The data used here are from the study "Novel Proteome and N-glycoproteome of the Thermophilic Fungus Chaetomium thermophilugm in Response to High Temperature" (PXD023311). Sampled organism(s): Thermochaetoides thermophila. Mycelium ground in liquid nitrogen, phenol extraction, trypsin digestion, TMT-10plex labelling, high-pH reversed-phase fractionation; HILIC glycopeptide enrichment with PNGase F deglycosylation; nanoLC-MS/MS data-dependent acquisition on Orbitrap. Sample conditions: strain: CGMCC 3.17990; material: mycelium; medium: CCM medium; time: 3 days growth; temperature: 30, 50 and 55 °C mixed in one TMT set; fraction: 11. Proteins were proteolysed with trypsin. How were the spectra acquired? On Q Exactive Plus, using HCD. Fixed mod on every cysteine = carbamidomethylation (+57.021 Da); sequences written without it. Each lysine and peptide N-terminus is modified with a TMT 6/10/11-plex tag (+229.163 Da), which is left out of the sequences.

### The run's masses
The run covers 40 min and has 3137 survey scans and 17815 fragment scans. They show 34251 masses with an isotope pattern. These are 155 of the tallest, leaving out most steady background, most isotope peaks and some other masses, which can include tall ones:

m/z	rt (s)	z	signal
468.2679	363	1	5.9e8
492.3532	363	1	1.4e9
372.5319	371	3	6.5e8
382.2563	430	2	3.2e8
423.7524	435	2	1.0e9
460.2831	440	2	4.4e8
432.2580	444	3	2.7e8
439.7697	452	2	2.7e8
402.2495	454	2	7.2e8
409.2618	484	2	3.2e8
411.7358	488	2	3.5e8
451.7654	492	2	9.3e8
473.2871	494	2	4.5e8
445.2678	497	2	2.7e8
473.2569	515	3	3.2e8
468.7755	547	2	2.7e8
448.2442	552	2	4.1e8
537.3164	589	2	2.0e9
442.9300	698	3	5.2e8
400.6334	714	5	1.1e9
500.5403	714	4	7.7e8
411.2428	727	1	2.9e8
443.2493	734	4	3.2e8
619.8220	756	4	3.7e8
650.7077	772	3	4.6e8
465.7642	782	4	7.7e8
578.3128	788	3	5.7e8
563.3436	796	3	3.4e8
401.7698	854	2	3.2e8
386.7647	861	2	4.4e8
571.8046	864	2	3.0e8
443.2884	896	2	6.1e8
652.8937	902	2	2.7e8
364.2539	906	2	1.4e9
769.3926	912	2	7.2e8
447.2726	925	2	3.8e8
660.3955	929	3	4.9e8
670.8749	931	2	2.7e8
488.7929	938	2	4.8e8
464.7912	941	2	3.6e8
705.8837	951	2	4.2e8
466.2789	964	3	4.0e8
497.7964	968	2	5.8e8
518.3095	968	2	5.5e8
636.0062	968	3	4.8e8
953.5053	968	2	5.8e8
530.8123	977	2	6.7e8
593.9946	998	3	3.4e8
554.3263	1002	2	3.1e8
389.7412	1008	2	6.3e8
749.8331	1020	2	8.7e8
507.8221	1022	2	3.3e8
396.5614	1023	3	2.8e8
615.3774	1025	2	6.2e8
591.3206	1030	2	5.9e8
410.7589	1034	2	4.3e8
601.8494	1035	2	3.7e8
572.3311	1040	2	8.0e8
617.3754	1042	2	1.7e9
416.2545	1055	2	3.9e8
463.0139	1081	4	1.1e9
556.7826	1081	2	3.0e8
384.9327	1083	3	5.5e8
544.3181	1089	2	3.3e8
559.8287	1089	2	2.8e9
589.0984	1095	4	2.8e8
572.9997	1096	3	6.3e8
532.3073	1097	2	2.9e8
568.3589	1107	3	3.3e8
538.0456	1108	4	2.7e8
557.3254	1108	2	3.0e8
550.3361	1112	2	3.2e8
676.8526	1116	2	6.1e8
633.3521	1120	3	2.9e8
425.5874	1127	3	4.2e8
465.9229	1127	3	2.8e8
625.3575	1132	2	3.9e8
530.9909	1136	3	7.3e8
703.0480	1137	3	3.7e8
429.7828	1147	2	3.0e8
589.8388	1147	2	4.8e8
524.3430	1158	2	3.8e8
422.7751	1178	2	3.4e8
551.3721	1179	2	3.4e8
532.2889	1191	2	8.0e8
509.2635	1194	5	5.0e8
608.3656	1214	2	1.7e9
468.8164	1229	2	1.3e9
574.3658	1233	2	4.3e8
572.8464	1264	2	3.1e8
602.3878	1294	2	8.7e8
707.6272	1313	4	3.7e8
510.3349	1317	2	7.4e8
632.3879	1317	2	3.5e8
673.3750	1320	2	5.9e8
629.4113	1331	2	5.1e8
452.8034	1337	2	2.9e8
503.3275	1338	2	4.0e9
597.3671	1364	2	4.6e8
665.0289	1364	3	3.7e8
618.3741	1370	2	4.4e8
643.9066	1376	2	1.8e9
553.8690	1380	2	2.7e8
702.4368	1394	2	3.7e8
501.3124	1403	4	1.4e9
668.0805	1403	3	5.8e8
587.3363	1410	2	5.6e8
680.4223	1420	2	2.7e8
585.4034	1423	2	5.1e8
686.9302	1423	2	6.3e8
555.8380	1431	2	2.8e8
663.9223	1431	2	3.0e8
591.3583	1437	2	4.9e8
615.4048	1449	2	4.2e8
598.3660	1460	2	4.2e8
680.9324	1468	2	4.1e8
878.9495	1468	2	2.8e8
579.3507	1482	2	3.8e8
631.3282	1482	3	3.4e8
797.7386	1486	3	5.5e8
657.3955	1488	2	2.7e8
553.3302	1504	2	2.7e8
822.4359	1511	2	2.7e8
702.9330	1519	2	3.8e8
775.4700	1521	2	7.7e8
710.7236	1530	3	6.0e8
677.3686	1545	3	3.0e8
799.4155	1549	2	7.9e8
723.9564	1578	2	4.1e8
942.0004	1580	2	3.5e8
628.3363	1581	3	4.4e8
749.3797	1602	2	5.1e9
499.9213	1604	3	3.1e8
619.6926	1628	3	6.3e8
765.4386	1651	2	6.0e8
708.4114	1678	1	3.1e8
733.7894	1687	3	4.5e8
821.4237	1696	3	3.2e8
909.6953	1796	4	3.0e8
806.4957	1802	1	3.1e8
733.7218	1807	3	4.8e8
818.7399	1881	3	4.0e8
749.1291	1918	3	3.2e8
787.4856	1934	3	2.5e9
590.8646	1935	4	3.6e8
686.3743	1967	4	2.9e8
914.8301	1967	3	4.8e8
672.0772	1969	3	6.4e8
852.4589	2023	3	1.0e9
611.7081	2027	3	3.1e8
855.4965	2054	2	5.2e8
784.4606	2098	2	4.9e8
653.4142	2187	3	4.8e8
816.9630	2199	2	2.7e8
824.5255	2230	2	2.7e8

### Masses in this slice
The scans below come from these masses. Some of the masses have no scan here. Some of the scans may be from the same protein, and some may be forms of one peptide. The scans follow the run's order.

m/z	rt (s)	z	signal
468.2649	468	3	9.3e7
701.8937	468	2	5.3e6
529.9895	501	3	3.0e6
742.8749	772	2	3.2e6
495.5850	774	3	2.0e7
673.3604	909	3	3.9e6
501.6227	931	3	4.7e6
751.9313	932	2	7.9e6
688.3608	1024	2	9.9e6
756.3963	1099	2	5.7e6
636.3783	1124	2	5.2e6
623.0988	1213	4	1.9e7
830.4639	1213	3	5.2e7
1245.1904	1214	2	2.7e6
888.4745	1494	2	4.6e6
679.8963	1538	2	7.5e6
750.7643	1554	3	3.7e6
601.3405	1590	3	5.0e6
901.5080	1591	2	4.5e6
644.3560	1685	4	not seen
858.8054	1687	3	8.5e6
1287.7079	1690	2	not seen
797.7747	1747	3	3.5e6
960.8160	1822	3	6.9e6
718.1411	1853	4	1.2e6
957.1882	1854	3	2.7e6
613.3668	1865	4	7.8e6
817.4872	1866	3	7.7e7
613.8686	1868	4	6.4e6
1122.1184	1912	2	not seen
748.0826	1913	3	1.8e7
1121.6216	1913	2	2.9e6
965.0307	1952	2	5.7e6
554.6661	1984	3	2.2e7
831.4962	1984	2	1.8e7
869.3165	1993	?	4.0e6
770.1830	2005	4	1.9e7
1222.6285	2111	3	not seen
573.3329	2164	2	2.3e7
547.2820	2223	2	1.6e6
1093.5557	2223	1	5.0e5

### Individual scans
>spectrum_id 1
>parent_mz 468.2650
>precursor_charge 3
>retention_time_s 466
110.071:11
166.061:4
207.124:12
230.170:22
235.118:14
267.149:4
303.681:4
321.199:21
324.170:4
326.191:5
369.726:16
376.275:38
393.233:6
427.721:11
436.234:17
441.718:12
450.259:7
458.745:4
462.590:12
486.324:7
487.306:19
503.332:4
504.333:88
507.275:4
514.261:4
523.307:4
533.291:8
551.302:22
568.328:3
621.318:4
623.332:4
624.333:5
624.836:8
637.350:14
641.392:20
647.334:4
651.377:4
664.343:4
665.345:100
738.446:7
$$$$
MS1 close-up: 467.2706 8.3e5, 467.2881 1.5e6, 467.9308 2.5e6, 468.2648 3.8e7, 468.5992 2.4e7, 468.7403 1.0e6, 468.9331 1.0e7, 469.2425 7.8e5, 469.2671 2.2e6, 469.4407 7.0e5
Likeliest peptide: YGTNPHQK 99%
Annotated peaks: immonium H = 110.07, internal-PH-CO = 207.12, tag ion = 230.17, internal-PH = 235.12, y3++ = 321.20, y4++ = 369.73, y1 = 376.28, b1 = 393.23, b6-NH3++ = 441.72, b2 = 450.26, precursor-NH3+++ = 462.59, y2-H2O = 486.32, y2-NH3 = 487.31, y2 = 504.33, b7++ = 514.26, a3 = 523.31, b3-H2O = 533.29, b3 = 551.30, a4 = 637.35, y3 = 641.39, b4-H2O = 647.33, b4 = 665.35, y4 = 738.45

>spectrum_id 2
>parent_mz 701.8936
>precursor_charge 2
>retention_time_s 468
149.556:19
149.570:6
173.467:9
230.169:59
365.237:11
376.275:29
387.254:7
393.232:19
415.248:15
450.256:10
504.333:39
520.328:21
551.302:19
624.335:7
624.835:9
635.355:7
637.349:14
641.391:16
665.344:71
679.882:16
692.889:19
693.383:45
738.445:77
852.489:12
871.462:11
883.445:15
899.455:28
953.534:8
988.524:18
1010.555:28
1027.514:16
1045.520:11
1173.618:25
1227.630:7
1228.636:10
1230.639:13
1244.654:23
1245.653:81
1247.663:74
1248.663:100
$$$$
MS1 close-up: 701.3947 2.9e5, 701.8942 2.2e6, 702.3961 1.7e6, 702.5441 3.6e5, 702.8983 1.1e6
The same neutral mass as scan 1, in a different charge state and at about the same time. Recurring here: scan 1's b1, b2, b3, b4, y1, y2, y3 and y4.
Likeliest peptide: YGTNPHQK 99%
Annotated peaks: tag ion = 230.17, a1 = 365.24, y1 = 376.28, b1 = 393.23, b2 = 450.26, y2 = 504.33, b3 = 551.30, a4 = 637.35, y3 = 641.39, b4 = 665.34, precursor-H2O++ = 692.89, precursor-NH3++ = 693.38, y4 = 738.45, y5 = 852.49, a6 = 871.46, b6 = 899.46, y6 = 953.53, y7 = 1010.56, b7 = 1027.51

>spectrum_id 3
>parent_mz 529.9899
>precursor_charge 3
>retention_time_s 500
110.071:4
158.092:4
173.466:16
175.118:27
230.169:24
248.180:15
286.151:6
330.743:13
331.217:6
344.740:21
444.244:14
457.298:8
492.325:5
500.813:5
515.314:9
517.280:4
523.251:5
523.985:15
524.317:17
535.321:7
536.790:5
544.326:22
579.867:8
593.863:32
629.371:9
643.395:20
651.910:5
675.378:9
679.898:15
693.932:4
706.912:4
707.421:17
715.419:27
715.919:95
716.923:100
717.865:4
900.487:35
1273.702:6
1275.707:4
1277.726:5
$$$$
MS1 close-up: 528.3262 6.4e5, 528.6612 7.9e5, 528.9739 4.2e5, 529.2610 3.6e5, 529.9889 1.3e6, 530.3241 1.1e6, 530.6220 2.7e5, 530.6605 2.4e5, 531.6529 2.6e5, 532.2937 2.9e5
Likeliest peptide: TKPQSSVVQR 99%
Annotated peaks: y1-NH3 = 158.09, y1 = 175.12, tag ion = 230.17, y2-NH3 = 286.15, b1 = 331.22, b2++ = 344.74, b4++ = 457.30, b5++ = 500.81, precursor-H2O+++ = 523.99, precursor-NH3+++ = 524.32, b6-H2O++ = 535.32, b6++ = 544.33, b7++ = 593.86, y9++ = 629.37, b8++ = 643.40, y6 = 675.38, b9++ = 707.42, y8 = 900.49

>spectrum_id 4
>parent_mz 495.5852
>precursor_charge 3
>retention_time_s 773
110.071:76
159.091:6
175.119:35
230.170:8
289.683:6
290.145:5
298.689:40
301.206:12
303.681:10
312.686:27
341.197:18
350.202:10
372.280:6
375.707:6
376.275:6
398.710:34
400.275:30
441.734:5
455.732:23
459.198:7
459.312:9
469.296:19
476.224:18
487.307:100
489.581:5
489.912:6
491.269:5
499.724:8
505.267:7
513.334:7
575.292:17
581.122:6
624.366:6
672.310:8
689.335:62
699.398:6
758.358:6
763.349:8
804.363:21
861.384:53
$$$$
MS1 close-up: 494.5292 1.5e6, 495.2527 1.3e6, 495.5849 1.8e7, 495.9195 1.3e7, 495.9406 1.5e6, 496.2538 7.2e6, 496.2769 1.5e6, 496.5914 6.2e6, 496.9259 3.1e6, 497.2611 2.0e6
Likeliest peptide: AVSHGN(deam)NVWDR 99%
Annotated peaks: immonium H = 110.07, immonium W = 159.09, y1 = 175.12, tag ion = 230.17, y2 = 290.15, b1 = 301.21, b4-H2O++ = 303.68, b4++ = 312.69, b5++ = 341.20, a2 = 372.28, b6++ = 398.71, b2 = 400.28, b7++ = 455.73, y3-NH3 = 459.20, a3 = 459.31, b3-H2O = 469.30, y3 = 476.22, b3 = 487.31, precursor-H2O+++ = 489.58, precursor-NH3+++ = 489.91, y8++ = 499.72, b8++ = 505.27, y4 = 575.29, b4 = 624.37, y5-NH3 = 672.31, y5 = 689.34, y6 = 804.36, y7 = 861.38

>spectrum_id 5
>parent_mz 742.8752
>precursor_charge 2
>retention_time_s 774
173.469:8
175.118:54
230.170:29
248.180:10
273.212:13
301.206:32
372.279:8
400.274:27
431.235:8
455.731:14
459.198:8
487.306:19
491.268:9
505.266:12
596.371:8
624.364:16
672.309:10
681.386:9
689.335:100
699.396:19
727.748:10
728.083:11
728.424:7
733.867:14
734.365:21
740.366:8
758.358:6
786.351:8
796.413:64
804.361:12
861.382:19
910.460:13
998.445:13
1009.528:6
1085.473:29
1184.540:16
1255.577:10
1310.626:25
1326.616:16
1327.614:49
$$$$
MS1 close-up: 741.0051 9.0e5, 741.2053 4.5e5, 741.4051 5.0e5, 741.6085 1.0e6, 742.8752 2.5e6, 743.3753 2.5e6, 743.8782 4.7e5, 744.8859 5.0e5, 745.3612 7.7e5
The same neutral mass as scan 4, at another charge and at about the same time. Shared peaks include that scan's b3, b4, b7++, b8++, y1, y5, y6 and y7.
Likeliest peptide: AVSHGN(deam)NVWDR 99%
Annotated peaks: y1 = 175.12, tag ion = 230.17, a1 = 273.21, b1 = 301.21, a2 = 372.28, b2 = 400.27, b7++ = 455.73, y3-NH3 = 459.20, b3 = 487.31, b8++ = 505.27, a4 = 596.37, b4 = 624.36, y5-NH3 = 672.31, b5 = 681.39, y5 = 689.34, precursor-H2O++ = 733.87, precursor-NH3++ = 734.37, y6-H2O = 786.35, b6 = 796.41, y6 = 804.36, y7 = 861.38, b7 = 910.46, y8 = 998.45, b8 = 1009.53, y9 = 1085.47, y10 = 1184.54, b10 = 1310.63

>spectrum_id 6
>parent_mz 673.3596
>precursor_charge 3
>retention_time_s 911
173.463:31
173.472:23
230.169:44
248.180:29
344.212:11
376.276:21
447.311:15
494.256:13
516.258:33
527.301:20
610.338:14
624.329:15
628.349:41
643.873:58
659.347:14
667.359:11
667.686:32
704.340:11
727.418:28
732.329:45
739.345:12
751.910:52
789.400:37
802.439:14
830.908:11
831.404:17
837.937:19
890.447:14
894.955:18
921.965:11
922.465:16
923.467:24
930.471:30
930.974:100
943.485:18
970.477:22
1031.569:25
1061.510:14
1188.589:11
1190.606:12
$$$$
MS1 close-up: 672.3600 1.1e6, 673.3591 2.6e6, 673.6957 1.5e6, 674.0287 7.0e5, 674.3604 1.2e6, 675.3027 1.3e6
Likeliest peptide: NGDSEVRPFNPEAK 99%
Annotated peaks: tag ion = 230.17, b1 = 344.21, y1 = 376.28, y2 = 447.31, b7++ = 494.26, b3 = 516.26, y9++ = 643.87, precursor-H2O+++ = 667.36, precursor-NH3+++ = 667.69, a5 = 704.34, b5 = 732.33, y11++ = 751.91, b6 = 831.40, y13++ = 837.94, b7-NH3 = 970.48, y7 = 1031.57

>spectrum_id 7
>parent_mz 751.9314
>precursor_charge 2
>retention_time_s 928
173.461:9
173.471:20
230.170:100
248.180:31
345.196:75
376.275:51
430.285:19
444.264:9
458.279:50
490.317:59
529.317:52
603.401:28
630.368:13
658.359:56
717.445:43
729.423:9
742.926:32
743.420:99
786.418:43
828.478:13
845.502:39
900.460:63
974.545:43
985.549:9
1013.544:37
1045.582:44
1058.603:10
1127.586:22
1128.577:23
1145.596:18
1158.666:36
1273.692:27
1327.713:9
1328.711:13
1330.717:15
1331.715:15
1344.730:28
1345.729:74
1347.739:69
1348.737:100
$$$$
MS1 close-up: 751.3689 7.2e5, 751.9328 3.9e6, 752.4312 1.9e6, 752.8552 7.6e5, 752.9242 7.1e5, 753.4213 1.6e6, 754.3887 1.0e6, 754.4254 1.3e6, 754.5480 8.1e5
Likeliest peptide: DLAEQNINK 99%
Annotated peaks: tag ion = 230.17, b1 = 345.20, y1 = 376.28, a2 = 430.29, b2 = 458.28, y2 = 490.32, b3 = 529.32, y3 = 603.40, a4 = 630.37, b4 = 658.36, y4 = 717.45, precursor-H2O++ = 742.93, precursor-NH3++ = 743.42, b5 = 786.42, y5-NH3 = 828.48, y5 = 845.50, b6 = 900.46, y6 = 974.55, a7 = 985.55, b7 = 1013.54, y7 = 1045.58, b8 = 1127.59, y8 = 1158.67

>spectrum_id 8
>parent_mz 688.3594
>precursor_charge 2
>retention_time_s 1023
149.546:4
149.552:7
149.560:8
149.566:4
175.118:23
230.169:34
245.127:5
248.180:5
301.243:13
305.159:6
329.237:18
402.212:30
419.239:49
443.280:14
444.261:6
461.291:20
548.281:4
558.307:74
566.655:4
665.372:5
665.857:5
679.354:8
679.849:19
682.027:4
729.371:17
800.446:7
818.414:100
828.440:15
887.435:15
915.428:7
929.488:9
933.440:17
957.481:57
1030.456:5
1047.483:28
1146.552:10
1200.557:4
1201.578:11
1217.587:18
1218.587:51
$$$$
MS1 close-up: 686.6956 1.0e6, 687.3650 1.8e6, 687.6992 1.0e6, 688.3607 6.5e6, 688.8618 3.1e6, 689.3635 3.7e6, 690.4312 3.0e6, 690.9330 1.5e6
Likeliest peptide: VNN(deam)GNVEPFR 99%
Annotated peaks: y1 = 175.12, tag ion = 230.17, internal-PF = 245.13, a1 = 301.24, y2-NH3 = 305.16, b1 = 329.24, y3-NH3 = 402.21, y3 = 419.24, b2 = 443.28, y4 = 548.28, b3 = 558.31, precursor-H2O++ = 679.35, precursor-NH3++ = 679.85, b5 = 729.37, a6 = 800.45, y7 = 818.41, b6 = 828.44, y8-H2O = 915.43, a7 = 929.49, y8 = 933.44, b7 = 957.48, y9-NH3 = 1030.46, y9 = 1047.48

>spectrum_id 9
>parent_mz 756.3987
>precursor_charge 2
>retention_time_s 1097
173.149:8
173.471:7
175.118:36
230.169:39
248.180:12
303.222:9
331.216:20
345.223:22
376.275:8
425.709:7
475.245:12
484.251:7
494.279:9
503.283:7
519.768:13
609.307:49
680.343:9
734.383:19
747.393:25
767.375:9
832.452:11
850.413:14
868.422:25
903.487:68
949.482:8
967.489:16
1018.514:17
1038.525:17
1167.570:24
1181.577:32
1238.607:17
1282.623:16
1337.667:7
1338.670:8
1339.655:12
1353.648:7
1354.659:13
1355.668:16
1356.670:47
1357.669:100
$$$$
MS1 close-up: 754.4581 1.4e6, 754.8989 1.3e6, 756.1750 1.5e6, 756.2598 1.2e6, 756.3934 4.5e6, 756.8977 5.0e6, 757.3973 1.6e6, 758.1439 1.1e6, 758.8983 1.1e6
Likeliest peptide: TYDASTVAEAVR 99%
Annotated peaks: y1 = 175.12, tag ion = 230.17, a1 = 303.22, b1 = 331.22, y3 = 345.22, b2 = 494.28, b3 = 609.31, b4 = 680.34, precursor-H2O++ = 747.39, b5 = 767.38, y8 = 832.45, b6-H2O = 850.41, b6 = 868.42, y9 = 903.49, b7-H2O = 949.48, b7 = 967.49, y10 = 1018.51, b8 = 1038.53, b9 = 1167.57, y11 = 1181.58, b10 = 1238.61, b11 = 1337.67, b11 M+1 = 1338.67

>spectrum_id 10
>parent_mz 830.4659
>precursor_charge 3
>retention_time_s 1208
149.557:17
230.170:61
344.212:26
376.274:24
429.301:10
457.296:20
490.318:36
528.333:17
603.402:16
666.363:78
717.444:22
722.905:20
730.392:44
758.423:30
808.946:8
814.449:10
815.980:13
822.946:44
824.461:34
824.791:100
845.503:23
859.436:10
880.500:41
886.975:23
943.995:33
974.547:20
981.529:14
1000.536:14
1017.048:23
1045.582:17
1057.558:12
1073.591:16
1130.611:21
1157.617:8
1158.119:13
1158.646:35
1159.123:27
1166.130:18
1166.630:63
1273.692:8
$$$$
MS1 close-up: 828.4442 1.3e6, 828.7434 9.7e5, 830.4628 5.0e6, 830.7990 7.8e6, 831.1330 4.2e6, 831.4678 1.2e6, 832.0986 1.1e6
Compared with scan 7, the neutral mass is about 986.53 Da heavier. Shared peaks include that scan's y1, y2, y3, y4, y5, y6 and y7.
Likeliest peptide: NLASDEKDLAEQNINK 99%
Annotated peaks: tag ion = 230.17, b1 = 344.21, y1 = 376.27, a2 = 429.30, b2 = 457.30, y2 = 490.32, b3 = 528.33, y3 = 603.40, b8++ = 666.36, y4 = 717.44, b9++ = 722.91, b5 = 730.39, b10++ = 758.42, y10++ = 815.98, b11++ = 822.95, precursor-H2O+++ = 824.46, precursor-NH3+++ = 824.79, y5 = 845.50, b6 = 859.44, y11++ = 880.50, b12++ = 886.98, b13++ = 944.00, y6 = 974.55, y13++ = 981.53, b14++ = 1000.54, y14++ = 1017.05, y7 = 1045.58, b15++ = 1057.56, y15++ = 1073.59, y9 = 1273.69

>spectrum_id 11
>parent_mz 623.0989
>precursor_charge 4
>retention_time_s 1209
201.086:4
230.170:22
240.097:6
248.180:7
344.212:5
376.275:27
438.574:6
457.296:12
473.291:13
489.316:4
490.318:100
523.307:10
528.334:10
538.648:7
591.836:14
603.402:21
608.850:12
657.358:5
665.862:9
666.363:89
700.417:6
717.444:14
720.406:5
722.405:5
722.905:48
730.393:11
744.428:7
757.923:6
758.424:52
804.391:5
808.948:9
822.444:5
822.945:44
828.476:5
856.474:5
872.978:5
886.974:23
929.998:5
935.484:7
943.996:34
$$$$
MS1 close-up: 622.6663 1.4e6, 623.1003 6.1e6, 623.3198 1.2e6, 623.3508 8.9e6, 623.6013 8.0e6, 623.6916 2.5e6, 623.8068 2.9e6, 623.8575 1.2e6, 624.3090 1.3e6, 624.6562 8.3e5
The same neutral mass as scan 10, at another charge and at about the same time. The peaks in common include scan 10's b10++, b11++, b12++, b13++, y1, y2, y3 and y4.
Likeliest peptide: NLASDEKDLAEQNINK 99%
Annotated peaks: internal-AE = 201.09, tag ion = 230.17, b1 = 344.21, y1 = 376.28, b2 = 457.30, y2-NH3 = 473.29, y2 = 490.32, b3 = 528.33, y3 = 603.40, b7++ = 608.85, b8-H2O++ = 657.36, b8++ = 666.36, y4-NH3 = 700.42, y4 = 717.44, b9++ = 722.91, b5 = 730.39, b10++ = 758.42, b11++ = 822.95, y5-NH3 = 828.48, b12++ = 886.97, b13-NH3++ = 935.48, b13++ = 944.00

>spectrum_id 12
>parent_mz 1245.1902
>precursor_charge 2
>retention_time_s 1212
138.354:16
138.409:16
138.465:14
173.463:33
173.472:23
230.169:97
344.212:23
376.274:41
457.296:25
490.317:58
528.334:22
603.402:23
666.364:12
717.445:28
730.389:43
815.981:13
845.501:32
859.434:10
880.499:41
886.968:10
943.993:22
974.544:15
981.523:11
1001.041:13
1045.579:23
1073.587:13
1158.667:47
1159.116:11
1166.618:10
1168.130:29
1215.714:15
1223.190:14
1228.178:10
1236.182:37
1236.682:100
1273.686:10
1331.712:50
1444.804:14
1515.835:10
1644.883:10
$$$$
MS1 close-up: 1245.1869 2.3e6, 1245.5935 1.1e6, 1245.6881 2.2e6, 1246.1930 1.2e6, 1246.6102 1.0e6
Same neutral mass as scan 11, in a different charge state and at about the same time. The peaks in common include scan 11's b5, b8++, b12++, b13++, y1, y2, y3 and y4.
Likeliest peptide: NLASDEKDLAEQNINK 99%
Annotated peaks: tag ion = 230.17, b1 = 344.21, y1 = 376.27, b2 = 457.30, y2 = 490.32, b3 = 528.33, y3 = 603.40, b8++ = 666.36, y4 = 717.45, b5 = 730.39, y10++ = 815.98, y5 = 845.50, b6 = 859.43, y11++ = 880.50, b12++ = 886.97, b13++ = 943.99, y6 = 974.54, y13++ = 981.52, y7 = 1045.58, y15++ = 1073.59, y8 = 1158.67, precursor-H2O++ = 1236.18, precursor-NH3++ = 1236.68, y9 = 1273.69, b8 = 1331.71, b9 = 1444.80, b10 = 1515.84, b11 = 1644.88

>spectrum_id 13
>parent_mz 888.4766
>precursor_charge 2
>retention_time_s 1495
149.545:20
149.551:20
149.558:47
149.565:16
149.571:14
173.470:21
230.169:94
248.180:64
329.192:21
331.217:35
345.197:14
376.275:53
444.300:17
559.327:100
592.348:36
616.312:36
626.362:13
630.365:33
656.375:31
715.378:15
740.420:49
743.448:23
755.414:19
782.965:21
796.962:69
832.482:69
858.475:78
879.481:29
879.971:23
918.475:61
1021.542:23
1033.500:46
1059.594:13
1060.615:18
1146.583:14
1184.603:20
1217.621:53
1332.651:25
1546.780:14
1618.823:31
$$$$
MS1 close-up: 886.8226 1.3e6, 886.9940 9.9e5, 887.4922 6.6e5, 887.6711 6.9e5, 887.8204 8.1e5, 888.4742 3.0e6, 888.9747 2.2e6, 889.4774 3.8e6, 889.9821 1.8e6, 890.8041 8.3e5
Likeliest peptide: TIDAIDYYSEK 99%
Annotated peaks: tag ion = 230.17, b1 = 331.22, y1 = 376.28, b2 = 444.30, b3 = 559.33, y3 = 592.35, b4 = 630.37, b5 = 743.45, y4 = 755.41, b6 = 858.48, y5 = 918.48, b7 = 1021.54, y6 = 1033.50, y7 = 1146.58, b8 = 1184.60, y8 = 1217.62, y9 = 1332.65

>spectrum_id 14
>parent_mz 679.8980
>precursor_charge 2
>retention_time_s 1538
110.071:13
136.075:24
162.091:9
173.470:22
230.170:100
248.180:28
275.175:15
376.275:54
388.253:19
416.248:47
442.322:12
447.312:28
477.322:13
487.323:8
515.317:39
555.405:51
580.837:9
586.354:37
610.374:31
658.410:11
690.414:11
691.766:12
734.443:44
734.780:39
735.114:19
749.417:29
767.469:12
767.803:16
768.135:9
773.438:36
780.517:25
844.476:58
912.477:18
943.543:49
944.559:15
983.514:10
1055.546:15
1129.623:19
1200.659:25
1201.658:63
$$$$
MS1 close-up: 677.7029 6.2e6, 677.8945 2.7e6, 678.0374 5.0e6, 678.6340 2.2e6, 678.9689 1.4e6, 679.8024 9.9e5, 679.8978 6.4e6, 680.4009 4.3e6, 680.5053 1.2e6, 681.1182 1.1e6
Likeliest peptide: WVAYYAK 99%
Annotated peaks: immonium Y = 136.08, tag ion = 230.17, y1 = 376.28, a1 = 388.25, b1 = 416.25, y2 = 447.31, a2 = 487.32, b2 = 515.32, b3 = 586.35, y3 = 610.37, b4 = 749.42, y4 = 773.44, y5 = 844.48, b5 = 912.48, y6 = 943.54, b6 = 983.51

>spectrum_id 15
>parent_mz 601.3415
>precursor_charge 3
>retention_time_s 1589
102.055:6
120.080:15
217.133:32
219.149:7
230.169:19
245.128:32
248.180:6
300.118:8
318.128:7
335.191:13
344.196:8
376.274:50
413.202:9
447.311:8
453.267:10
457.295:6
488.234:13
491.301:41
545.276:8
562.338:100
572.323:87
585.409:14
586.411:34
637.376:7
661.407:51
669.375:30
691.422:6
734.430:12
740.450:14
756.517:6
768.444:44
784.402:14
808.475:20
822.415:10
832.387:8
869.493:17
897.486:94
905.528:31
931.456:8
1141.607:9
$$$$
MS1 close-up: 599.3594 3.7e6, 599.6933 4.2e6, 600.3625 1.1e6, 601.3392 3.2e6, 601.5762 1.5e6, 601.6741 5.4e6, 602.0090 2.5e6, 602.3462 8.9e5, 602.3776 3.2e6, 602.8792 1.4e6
Likeliest peptide: LNDPVEPFVADK 99%
Annotated peaks: immonium E = 102.06, immonium F = 120.08, internal-PF-CO = 217.13, tag ion = 230.17, internal-PF = 245.13, internal-PFV = 344.20, y1 = 376.27, y6++ = 453.27, b2 = 457.30, y2 = 491.30, y3 = 562.34, b3 = 572.32, y4 = 661.41, b4 = 669.38, a5 = 740.45, b5 = 768.44, y5 = 808.48, a6 = 869.49, b6 = 897.49, y6 = 905.53, b8 = 1141.61

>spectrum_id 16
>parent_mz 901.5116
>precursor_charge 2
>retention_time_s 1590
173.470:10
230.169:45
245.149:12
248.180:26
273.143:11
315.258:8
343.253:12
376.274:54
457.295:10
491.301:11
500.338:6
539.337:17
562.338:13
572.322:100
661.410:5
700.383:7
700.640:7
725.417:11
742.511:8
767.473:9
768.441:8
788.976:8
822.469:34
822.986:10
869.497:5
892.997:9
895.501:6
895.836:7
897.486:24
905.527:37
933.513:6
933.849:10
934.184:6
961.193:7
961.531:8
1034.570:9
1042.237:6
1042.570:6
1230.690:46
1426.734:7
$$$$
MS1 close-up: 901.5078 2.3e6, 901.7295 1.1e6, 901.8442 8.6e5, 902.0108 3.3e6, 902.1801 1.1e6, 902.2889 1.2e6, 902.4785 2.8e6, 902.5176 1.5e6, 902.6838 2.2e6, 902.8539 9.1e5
Same neutral mass as scan 15, at another charge and at about the same time. Shared peaks include scan 15's b3, b5, b6, y1, y2, y3, y4 and y6.
Likeliest peptide: LNDPVEPFVADK 90%
Annotated peaks: tag ion = 230.17, a1 = 315.26, b1 = 343.25, y1 = 376.27, b2 = 457.30, y2 = 491.30, y3 = 562.34, b3 = 572.32, y4 = 661.41, b5 = 768.44, precursor-NH3++ = 893.00, b6 = 897.49, y6 = 905.53, y7 = 1034.57, y9 = 1230.69, b11 = 1426.73

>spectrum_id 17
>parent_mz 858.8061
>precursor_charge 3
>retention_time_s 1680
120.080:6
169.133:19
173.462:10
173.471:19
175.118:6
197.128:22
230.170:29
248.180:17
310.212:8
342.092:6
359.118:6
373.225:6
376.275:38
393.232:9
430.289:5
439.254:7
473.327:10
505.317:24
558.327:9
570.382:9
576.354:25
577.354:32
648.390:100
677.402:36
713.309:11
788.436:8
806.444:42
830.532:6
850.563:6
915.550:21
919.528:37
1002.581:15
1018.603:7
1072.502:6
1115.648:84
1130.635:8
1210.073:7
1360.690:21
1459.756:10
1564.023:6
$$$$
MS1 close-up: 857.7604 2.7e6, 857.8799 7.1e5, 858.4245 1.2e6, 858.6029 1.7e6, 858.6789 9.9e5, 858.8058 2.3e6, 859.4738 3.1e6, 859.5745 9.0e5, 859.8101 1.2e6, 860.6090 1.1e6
Likeliest peptide: YIAAPLGSQN(deam)DVPVIETAEK 95%
Annotated peaks: internal-VP-CO = 169.13, internal-VP = 197.13, tag ion = 230.17, internal-PVI = 310.21, internal-QN(deam)D = 359.12, y1 = 376.28, b1 = 393.23, internal-PVIE = 439.25, y2 = 505.32, y8++ = 558.33, y3 = 576.35, b3 = 577.35, b4 = 648.39, y4 = 677.40, y5-H2O = 788.44, y5 = 806.44, b7 = 915.55, y6 = 919.53, b8 = 1002.58, y7 = 1018.60, y8 = 1115.65, b9 = 1130.64, b11 = 1360.69, b12 = 1459.76

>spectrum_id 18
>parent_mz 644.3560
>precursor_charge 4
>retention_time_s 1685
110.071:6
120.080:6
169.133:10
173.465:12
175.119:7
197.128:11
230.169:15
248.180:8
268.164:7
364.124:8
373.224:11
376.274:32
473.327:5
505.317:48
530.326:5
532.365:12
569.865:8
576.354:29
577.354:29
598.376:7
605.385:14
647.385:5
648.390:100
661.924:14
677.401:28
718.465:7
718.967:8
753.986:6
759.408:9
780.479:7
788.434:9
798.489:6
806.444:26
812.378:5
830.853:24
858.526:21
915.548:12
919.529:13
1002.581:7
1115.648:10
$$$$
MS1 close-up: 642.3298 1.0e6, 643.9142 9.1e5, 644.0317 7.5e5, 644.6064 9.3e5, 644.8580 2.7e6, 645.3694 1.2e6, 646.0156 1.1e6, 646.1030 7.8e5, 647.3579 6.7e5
The same neutral mass as scan 17, at another charge and at about the same time. Shared peaks include scan 17's b8, y1, y2, y3, y4, y5, y6 and y8.
Likeliest peptide: YIAAPLGSQN(deam)DVPVIETAEK 70%; alternatively YIAAPLGSQ(deam)NDVPVIETAEK 15%
Annotated peaks, taking the likeliest candidate: internal-VP-CO = 169.13, internal-VP = 197.13, tag ion = 230.17, internal-PLG = 268.16, y1 = 376.27, y2 = 505.32, y3 = 576.35, b3 = 577.35, b4 = 648.39, y4 = 677.40, y5-H2O = 788.43, y5 = 806.44, b6 = 858.53, b7 = 915.55, y6 = 919.53, b8 = 1002.58, y8 = 1115.65

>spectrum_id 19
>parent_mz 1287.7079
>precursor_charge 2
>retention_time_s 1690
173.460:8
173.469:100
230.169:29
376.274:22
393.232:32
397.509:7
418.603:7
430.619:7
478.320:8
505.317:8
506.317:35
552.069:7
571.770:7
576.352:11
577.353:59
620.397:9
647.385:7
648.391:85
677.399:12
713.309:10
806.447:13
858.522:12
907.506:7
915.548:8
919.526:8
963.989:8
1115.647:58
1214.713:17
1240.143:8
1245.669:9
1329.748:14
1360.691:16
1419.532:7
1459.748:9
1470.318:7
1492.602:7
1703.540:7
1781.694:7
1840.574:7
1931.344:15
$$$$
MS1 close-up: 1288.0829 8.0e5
Same neutral mass as scan 17, in a different charge state and at about the same time. Recurring here: scan 17's b12, y1, y2, y3, y4, y5, y6 and y8.
Likeliest peptide: YIAAPLGSQN(deam)DVPVIETAEK 95%; alternatively YIAAPLGSQ(deam)NDVPVIETAEK 5%
Annotated peaks, taking the likeliest candidate: tag ion = 230.17, y1 = 376.27, b1 = 393.23, a2 = 478.32, y2 = 505.32, b2 = 506.32, y3 = 576.35, b3 = 577.35, a4 = 620.40, b4 = 648.39, y4 = 677.40, y5 = 806.45, b6 = 858.52, b7 = 915.55, y6 = 919.53, y8 = 1115.65, y9 = 1214.71, b10 = 1245.67, y10 = 1329.75, b11 = 1360.69, b12 = 1459.75

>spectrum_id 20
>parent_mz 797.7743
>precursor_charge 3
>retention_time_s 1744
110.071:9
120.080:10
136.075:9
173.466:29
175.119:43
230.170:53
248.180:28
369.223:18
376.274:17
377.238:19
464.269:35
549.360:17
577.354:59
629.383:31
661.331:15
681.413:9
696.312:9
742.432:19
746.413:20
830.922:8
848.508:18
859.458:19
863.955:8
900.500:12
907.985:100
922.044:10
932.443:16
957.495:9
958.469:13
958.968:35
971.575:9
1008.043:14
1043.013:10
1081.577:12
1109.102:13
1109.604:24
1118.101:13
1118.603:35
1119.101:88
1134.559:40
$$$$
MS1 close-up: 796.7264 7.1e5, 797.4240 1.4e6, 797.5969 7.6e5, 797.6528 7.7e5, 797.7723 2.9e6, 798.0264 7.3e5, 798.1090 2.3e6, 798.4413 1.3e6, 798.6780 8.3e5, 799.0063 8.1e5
Likeliest peptide: FSLPPEKPEIVFVCDR 99%
Annotated peaks: immonium F = 120.08, y1 = 175.12, tag ion = 230.17, b1 = 377.24, b2 = 464.27, a3 = 549.36, b3 = 577.35, b7++ = 629.38, internal-PPEK = 681.41, y5 = 696.31, b9++ = 742.43, y10++ = 746.41, b11++ = 848.51, y12++ = 859.46, b6 = 900.50, y13++ = 907.99, b12++ = 922.04, b13++ = 971.58, y15++ = 1008.04, b15++ = 1109.10, b15++ M+1 = 1109.60, y9 = 1134.56

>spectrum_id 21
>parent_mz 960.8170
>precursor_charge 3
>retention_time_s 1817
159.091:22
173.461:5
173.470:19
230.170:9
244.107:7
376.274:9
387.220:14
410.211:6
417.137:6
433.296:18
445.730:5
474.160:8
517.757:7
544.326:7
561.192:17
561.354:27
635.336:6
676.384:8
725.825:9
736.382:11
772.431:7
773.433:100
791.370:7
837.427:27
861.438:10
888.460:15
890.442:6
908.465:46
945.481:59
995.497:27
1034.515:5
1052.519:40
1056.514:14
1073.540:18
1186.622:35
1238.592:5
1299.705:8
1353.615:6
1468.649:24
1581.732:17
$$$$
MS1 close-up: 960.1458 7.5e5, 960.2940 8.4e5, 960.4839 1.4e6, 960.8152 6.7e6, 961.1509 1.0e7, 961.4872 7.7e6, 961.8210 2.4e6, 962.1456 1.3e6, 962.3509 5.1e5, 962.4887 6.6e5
Likeliest peptide: YAGNTTASGWDDLILQGDPDQGK 99%
Annotated peaks: immonium W = 159.09, tag ion = 230.17, internal-GW = 244.11, y1 = 376.27, y5++ = 387.22, internal-WDD = 417.14, y2 = 433.30, internal-GWDD = 474.16, y3-NH3 = 544.33, y3 = 561.35, b4 = 635.34, y4 = 676.38, b5 = 736.38, y5 = 773.43, b6 = 837.43, y6 = 888.46, b7 = 908.47, y7 = 945.48, b8 = 995.50, b9-H2O = 1034.52, b9 = 1052.52, y8-NH3 = 1056.51, y8 = 1073.54, y9 = 1186.62, b10 = 1238.59, y10 = 1299.71, b11 = 1353.62, b12 = 1468.65, b13 = 1581.73

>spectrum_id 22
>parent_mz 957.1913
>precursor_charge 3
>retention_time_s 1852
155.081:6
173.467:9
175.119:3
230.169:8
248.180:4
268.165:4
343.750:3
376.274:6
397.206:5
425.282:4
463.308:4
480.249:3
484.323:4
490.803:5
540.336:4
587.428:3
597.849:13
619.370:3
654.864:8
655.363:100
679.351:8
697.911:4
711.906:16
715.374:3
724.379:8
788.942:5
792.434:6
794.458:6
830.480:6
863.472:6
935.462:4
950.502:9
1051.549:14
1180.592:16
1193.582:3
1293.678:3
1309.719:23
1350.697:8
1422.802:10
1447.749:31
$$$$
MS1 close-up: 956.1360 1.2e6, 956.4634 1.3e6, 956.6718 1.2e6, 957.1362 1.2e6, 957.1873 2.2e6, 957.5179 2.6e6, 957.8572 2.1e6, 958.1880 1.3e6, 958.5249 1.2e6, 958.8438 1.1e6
Likeliest peptide: KVYMVDDIPGIETSALAQAYAR 99%
Annotated peaks: internal-PG = 155.08, y1 = 175.12, tag ion = 230.17, internal-IPG = 268.17, b2++ = 343.75, internal-PGIE = 397.21, b3++ = 425.28, b4++ = 490.80, b5++ = 540.34, b1 = 587.43, b6++ = 597.85, b7++ = 655.36, y6 = 679.35, b8++ = 711.91, y14-H2O++ = 715.37, y14++ = 724.38, b10++ = 788.94, y7 = 792.43, y8 = 863.47, y9 = 950.50, y10 = 1051.55, y11 = 1180.59, y12 = 1293.68, b7 = 1309.72, y13 = 1350.70, b8 = 1422.80, y14 = 1447.75

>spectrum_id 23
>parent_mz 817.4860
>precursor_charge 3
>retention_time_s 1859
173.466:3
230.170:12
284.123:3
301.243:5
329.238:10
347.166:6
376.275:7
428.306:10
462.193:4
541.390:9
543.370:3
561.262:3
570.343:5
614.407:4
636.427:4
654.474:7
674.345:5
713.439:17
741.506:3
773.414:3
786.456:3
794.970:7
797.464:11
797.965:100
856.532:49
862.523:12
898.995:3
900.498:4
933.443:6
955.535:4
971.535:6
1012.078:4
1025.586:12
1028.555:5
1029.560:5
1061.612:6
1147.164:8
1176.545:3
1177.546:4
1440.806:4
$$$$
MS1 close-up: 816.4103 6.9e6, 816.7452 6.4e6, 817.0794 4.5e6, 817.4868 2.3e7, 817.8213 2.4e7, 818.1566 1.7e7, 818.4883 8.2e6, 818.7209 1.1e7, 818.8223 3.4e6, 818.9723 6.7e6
Likeliest peptide: VVILSDPKDYPEFLK 99%
Annotated peaks: tag ion = 230.17, a1 = 301.24, b1 = 329.24, y1 = 376.28, b2 = 428.31, b3 = 541.39, internal-DPK = 570.34, y3 = 636.43, b4 = 654.47, b9++ = 713.44, b5 = 741.51, b10-NH3++ = 786.46, b10++ = 794.97, y9++ = 797.97, b6 = 856.53, y5 = 862.52, y11++ = 899.00, y12++ = 955.54, y13++ = 1012.08, y6 = 1025.59, y14++ = 1061.61

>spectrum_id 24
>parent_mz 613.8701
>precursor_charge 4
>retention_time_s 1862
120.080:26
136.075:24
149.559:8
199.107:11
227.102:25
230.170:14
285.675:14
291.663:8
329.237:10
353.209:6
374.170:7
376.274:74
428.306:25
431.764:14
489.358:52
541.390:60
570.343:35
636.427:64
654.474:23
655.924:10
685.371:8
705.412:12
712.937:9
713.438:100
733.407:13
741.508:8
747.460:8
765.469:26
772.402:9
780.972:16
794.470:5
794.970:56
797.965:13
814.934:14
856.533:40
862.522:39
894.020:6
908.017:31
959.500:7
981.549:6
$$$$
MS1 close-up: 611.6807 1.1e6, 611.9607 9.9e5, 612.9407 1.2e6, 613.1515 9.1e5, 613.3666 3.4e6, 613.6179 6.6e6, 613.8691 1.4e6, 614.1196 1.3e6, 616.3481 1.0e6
Likeliest peptide: VVILSDPKDYPEFLK via the M+2 peak 99%
Annotated peaks: immonium F = 120.08, immonium Y = 136.08, internal-PE-CO = 199.11, internal-PE = 227.10, tag ion = 230.17, b1 = 329.24, internal-PEF = 374.17, y1 = 376.27, b2 = 428.31, y5++ = 431.76, y2 = 489.36, b3 = 541.39, internal-DPK = 570.34, y3 = 636.43, b4 = 654.47, b8++ = 655.92, internal-DPKD = 685.37, b9++ = 713.44, internal-PKDY = 733.41, b5 = 741.51, y4-H2O = 747.46, y4 = 765.47, b10++ = 794.97, y9++ = 797.97, b6 = 856.53, y5 = 862.52, b12++ = 908.02, internal-PKDYPE = 959.50, b13++ = 981.55

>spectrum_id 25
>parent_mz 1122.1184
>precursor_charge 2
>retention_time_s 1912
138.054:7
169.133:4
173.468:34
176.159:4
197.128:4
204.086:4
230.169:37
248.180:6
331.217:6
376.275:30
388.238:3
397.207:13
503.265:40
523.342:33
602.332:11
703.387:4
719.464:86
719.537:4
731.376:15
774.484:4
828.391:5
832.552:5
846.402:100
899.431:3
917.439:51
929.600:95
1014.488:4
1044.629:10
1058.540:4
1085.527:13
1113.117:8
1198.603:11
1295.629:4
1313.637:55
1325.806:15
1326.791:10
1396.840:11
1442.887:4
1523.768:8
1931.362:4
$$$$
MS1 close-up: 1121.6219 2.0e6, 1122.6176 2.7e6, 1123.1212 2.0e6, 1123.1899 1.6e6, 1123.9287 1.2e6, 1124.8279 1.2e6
Likeliest peptide: TGDVEDAPALDPLPVFK via the M+1 peak 99%
Annotated peaks: internal-PV-CO = 169.13, internal-PV = 197.13, tag ion = 230.17, b1 = 331.22, y1 = 376.28, b2 = 388.24, internal-PALD = 397.21, b3 = 503.27, y2 = 523.34, b4 = 602.33, y4 = 719.46, b5 = 731.38, b6-H2O = 828.39, y5 = 832.55, b6 = 846.40, b7-H2O = 899.43, b7 = 917.44, y6 = 929.60, b8 = 1014.49, y7 = 1044.63, b9 = 1085.53, b10 = 1198.60, b11-H2O = 1295.63, b11 = 1313.64, y10 = 1325.81, y11 = 1396.84, b13 = 1523.77

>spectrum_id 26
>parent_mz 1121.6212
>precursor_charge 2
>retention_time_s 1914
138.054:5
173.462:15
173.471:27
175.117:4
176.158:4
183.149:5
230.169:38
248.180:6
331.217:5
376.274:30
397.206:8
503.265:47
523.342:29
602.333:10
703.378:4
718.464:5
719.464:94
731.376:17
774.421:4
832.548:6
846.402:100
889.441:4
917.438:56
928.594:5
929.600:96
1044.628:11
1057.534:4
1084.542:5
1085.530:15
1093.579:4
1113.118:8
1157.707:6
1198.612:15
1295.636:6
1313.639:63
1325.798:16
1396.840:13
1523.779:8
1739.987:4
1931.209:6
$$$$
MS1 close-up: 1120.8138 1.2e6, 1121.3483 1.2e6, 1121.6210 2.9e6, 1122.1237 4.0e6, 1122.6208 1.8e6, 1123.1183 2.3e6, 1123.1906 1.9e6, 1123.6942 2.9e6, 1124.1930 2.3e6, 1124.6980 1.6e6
Likeliest peptide: TGDVEDAPALDPLPVFK 99%
Annotated peaks: tag ion = 230.17, b1 = 331.22, y1 = 376.27, internal-PALD = 397.21, b3 = 503.27, y2 = 523.34, b4 = 602.33, a5 = 703.38, y4 = 719.46, b5 = 731.38, y5 = 832.55, b6 = 846.40, a7 = 889.44, b7 = 917.44, y6 = 929.60, y7 = 1044.63, a9 = 1057.53, b9 = 1085.53, y8 = 1157.71, b10 = 1198.61, b11-H2O = 1295.64, b11 = 1313.64, y10 = 1325.80, y11 = 1396.84, b13 = 1523.78, y14 = 1739.99

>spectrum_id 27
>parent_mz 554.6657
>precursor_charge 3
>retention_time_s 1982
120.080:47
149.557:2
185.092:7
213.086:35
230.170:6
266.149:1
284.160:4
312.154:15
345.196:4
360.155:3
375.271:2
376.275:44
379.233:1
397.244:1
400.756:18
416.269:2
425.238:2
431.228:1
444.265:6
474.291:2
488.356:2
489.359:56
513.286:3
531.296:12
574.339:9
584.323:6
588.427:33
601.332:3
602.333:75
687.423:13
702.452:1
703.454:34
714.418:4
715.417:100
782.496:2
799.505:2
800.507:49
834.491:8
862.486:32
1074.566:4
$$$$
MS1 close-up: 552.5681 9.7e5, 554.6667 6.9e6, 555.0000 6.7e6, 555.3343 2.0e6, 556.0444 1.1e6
Likeliest peptide: DVSALFPDVLK 99%
Annotated peaks: immonium F = 120.08, internal-PD-CO = 185.09, internal-PD = 213.09, tag ion = 230.17, internal-PDV = 312.15, b1 = 345.20, internal-FPD = 360.16, y1 = 376.28, y5++ = 400.76, a2 = 416.27, internal-PDVL = 425.24, b2 = 444.27, y6++ = 474.29, y2 = 489.36, b3-H2O = 513.29, b3 = 531.30, a4 = 574.34, b4-H2O = 584.32, y3 = 588.43, b4 = 602.33, a5 = 687.42, y4 = 703.45, b5 = 715.42, y5-H2O = 782.50, y5 = 800.51, a6 = 834.49, b6 = 862.49, b8 = 1074.57

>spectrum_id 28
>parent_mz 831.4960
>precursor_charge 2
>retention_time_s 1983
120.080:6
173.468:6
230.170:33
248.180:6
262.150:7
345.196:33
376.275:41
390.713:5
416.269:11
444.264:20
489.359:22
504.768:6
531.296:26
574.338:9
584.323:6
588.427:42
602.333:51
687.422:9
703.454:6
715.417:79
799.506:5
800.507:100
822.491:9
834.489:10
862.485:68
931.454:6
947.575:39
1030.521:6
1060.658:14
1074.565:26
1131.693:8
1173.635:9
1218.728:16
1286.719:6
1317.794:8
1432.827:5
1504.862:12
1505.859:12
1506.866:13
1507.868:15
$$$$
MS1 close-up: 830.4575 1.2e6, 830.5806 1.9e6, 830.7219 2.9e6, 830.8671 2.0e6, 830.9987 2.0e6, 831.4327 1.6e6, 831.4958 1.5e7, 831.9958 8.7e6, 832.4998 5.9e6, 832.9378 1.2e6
The same neutral mass as scan 27, in a different charge state and at about the same time. Shared peaks include that scan's b5, b6, b8, y1, y2, y3, y4 and y5.
Likeliest peptide: DVSALFPDVLK 99%
Annotated peaks: immonium F = 120.08, tag ion = 230.17, b1 = 345.20, y1 = 376.28, a2 = 416.27, b2 = 444.26, y2 = 489.36, b3 = 531.30, a4 = 574.34, b4-H2O = 584.32, y3 = 588.43, b4 = 602.33, a5 = 687.42, y4 = 703.45, b5 = 715.42, y5 = 800.51, precursor-H2O++ = 822.49, a6 = 834.49, b6 = 862.49, y6 = 947.58, y7 = 1060.66, b8 = 1074.57, y8 = 1131.69, b9 = 1173.64, y9 = 1218.73, b10 = 1286.72, y10 = 1317.79

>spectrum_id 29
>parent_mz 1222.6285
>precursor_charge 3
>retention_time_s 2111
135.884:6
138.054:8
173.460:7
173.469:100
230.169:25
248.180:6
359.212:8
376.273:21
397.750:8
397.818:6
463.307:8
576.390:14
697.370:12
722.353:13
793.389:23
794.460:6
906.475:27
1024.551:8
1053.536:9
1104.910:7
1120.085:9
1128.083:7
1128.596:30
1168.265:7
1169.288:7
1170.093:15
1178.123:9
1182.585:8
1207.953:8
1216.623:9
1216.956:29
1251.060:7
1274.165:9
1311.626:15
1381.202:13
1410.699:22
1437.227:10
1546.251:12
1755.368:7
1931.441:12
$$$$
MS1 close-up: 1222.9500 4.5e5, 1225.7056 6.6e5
Likeliest peptide: ESFEALFEEVPAAFTEEEKTEW(diox)LSK 90%
Annotated peaks: tag ion = 230.17, b1 = 359.21, y1 = 376.27, y2 = 463.31, y3 = 576.39, b4 = 722.35, b5 = 793.39, y4 = 794.46, b6 = 906.48, y6 = 1024.55, b7 = 1053.54, y15-NH3++ = 1120.09, y15++ = 1128.60, y16++ = 1178.12, b8 = 1182.59, precursor-H2O+++ = 1216.62, precursor-NH3+++ = 1216.96, b9 = 1311.63, b10 = 1410.70, y20++ = 1437.23

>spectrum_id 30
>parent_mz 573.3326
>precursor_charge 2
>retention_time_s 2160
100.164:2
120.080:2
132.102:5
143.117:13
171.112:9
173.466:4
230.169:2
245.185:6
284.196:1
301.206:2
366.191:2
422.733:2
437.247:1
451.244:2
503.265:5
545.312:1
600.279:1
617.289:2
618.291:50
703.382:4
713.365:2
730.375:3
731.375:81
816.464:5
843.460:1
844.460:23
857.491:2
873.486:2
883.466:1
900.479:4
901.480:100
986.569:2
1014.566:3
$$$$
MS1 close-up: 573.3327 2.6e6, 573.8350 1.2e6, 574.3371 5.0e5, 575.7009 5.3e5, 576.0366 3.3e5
Likeliest peptide: ASDDLLGLL 99%
Annotated peaks: y1 = 132.10, internal-LG-CO = 143.12, internal-LG = 171.11, tag ion = 230.17, y2 = 245.19, y3-H2O = 284.20, b1 = 301.21, b3 = 503.27, b4-H2O = 600.28, b4 = 618.29, a5 = 703.38, b5-H2O = 713.37, b5 = 731.38, a6 = 816.46, b6 = 844.46, a7 = 873.49, b7-H2O = 883.47, b7 = 901.48, a8 = 986.57, b8 = 1014.57

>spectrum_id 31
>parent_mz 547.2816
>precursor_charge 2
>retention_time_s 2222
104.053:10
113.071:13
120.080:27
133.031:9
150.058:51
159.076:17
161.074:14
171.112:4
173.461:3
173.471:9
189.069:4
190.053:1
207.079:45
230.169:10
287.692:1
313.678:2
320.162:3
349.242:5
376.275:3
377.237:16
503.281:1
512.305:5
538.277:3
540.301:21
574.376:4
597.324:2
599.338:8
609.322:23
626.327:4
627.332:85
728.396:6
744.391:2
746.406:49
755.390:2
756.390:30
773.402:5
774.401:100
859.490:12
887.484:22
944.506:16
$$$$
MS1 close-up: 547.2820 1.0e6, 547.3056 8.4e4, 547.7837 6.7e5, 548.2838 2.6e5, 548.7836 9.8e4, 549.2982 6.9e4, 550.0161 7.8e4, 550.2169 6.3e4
Likeliest peptide: FYSFLGM 99%
Annotated peaks: immonium M = 104.05, immonium F = 120.08, y1 = 150.06, internal-LG = 171.11, y2-H2O = 189.07, y2 = 207.08, tag ion = 230.17, y3 = 320.16, a1 = 349.24, b1 = 377.24, a2 = 512.31, precursor-H2O++ = 538.28, b2 = 540.30, a3 = 599.34, b3-H2O = 609.32, b3 = 627.33, a4 = 746.41, b4-H2O = 756.39, b4 = 774.40, a5 = 859.49, b5 = 887.48, b6 = 944.51

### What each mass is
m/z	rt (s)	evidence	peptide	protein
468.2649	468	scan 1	YGTNPHQK	Putative bifunctional purine biosynthesis protein (G0SCN7)
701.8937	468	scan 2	YGTNPHQK	Putative bifunctional purine biosynthesis protein (G0SCN7)
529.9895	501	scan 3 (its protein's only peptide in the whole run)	TKPQSSVVQR	Ubiquitin thiolesterase-like protein (G0SG97) (rests on one peptide)
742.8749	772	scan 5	AVSHGN(deam)NVWDR	Lactoylglutathione lyase (G0SAR3)
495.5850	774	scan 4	AVSHGN(deam)NVWDR	Lactoylglutathione lyase (G0SAR3)
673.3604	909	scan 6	NGDSEVRPFNPEAK	NUP159
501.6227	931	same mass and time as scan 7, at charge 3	DLAEQNINK	Putative bifunctional purine biosynthesis protein (G0SCN7)
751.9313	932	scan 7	DLAEQNINK	Putative bifunctional purine biosynthesis protein (G0SCN7)
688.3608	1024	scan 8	VNN(deam)GNVEPFR	Lactoylglutathione lyase (G0SAR3)
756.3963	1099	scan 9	TYDASTVAEAVR	von Willebrand domain-containing protein (G0RZR5)
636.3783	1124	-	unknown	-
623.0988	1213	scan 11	NLASDEKDLAEQNINK	Putative bifunctional purine biosynthesis protein (G0SCN7)
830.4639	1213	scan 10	NLASDEKDLAEQNINK	Putative bifunctional purine biosynthesis protein (G0SCN7)
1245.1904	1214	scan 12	NLASDEKDLAEQNINK	Putative bifunctional purine biosynthesis protein (G0SCN7)
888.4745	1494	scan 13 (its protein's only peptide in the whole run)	TIDAIDYYSEK	Uncharacterized protein (G0SC32) (rests on one peptide)
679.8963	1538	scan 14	WVAYYAK	Putative 2 iron, 2 sulfur cluster binding protein (G0S9X8)
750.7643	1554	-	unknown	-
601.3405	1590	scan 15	LNDPVEPFVADK	NUP159
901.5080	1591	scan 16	LNDPVEPFVADK	NUP159
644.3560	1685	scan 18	YIAAPLGSQN(deam)DVPVIETAEK (uncertain)	Putative bifunctional purine biosynthesis protein (G0SCN7)
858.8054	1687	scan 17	YIAAPLGSQN(deam)DVPVIETAEK	Putative bifunctional purine biosynthesis protein (G0SCN7)
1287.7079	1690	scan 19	YIAAPLGSQN(deam)DVPVIETAEK (site uncertain)	Putative bifunctional purine biosynthesis protein (G0SCN7)
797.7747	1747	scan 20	FSLPPEKPEIVFVCDR	von Willebrand domain-containing protein (G0RZR5)
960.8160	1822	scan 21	YAGNTTASGWDDLILQGDPDQGK	Putative 2 iron, 2 sulfur cluster binding protein (G0S9X8)
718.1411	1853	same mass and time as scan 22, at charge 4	KVYMVDDIPGIETSALAQAYAR	Putative bifunctional purine biosynthesis protein (G0SCN7)
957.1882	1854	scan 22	KVYMVDDIPGIETSALAQAYAR	Putative bifunctional purine biosynthesis protein (G0SCN7)
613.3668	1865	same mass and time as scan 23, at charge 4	VVILSDPKDYPEFLK	Putative bifunctional purine biosynthesis protein (G0SCN7)
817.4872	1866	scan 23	VVILSDPKDYPEFLK	Putative bifunctional purine biosynthesis protein (G0SCN7)
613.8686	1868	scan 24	VVILSDPKDYPEFLK via the M+2 peak	Putative bifunctional purine biosynthesis protein (G0SCN7)
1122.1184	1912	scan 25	TGDVEDAPALDPLPVFK via the M+1 peak	Putative 2 iron, 2 sulfur cluster binding protein (G0S9X8)
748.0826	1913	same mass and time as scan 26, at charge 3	TGDVEDAPALDPLPVFK	Putative 2 iron, 2 sulfur cluster binding protein (G0S9X8)
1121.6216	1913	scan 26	TGDVEDAPALDPLPVFK	Putative 2 iron, 2 sulfur cluster binding protein (G0S9X8)
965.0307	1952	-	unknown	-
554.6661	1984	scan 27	DVSALFPDVLK	AP complex subunit beta (G0S302)
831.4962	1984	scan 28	DVSALFPDVLK	AP complex subunit beta (G0S302)
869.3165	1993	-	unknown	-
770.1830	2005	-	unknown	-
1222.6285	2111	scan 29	ESFEALFEEVPAAFTEEEKTEW(diox)LSK	Putative bifunctional purine biosynthesis protein (G0SCN7)
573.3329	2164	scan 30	ASDDLLGLL	AP complex subunit beta (G0S302)
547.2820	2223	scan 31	FYSFLGM	Lactoylglutathione lyase (G0SAR3)
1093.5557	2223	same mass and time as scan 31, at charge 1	FYSFLGM	Lactoylglutathione lyase (G0SAR3)

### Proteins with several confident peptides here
- Scans 1, 2, 7, 10, 11, 12, 17, 18, 19, 22, 23, 24 and 29: 7 peptides of Putative bifunctional purine biosynthesis protein (CTHT_0057880, G0SCN7, Chaetomium thermophilum). These scans cover residues 80-95, 142-156, 206-213, 283-304, 507-531 and 559-578 of its 593 residues.
- Scans 4, 5, 8 and 31: 3 peptides of Lactoylglutathione lyase (CTHT_0043200, G0SAR3, Chaetomium thermophilum). These scans cover residues 28-34, 59-69 and 89-98 of its 325 residues.
- Scans 6, 15 and 16: 2 peptides of Nucleoporin NUP159 (NUP159, G0SBS8, Chaetomium thermophilum). These scans cover residues 91-104 and 300-311 of its 1481 residues.
- Scans 9 and 20: 2 peptides of von Willebrand domain-containing protein (CTHT_0003900, G0RZR5, Chaetomium thermophilum). These scans cover residues 288-303 and 350-361 of its 988 residues.
- Scans 14, 21, 25 and 26: 3 peptides of Putative 2 iron, 2 sulfur cluster binding protein (CTHT_0047550, G0S9X8, Chaetomium thermophilum). These scans cover residues 79-95 and 466-495 of its 542 residues.
- Scans 27, 28 and 30: 2 peptides of AP complex subunit beta (CTHT_0019150, G0S302, Chaetomium thermophilum). These scans cover residues 51-61 and 750-758 of its 758 residues.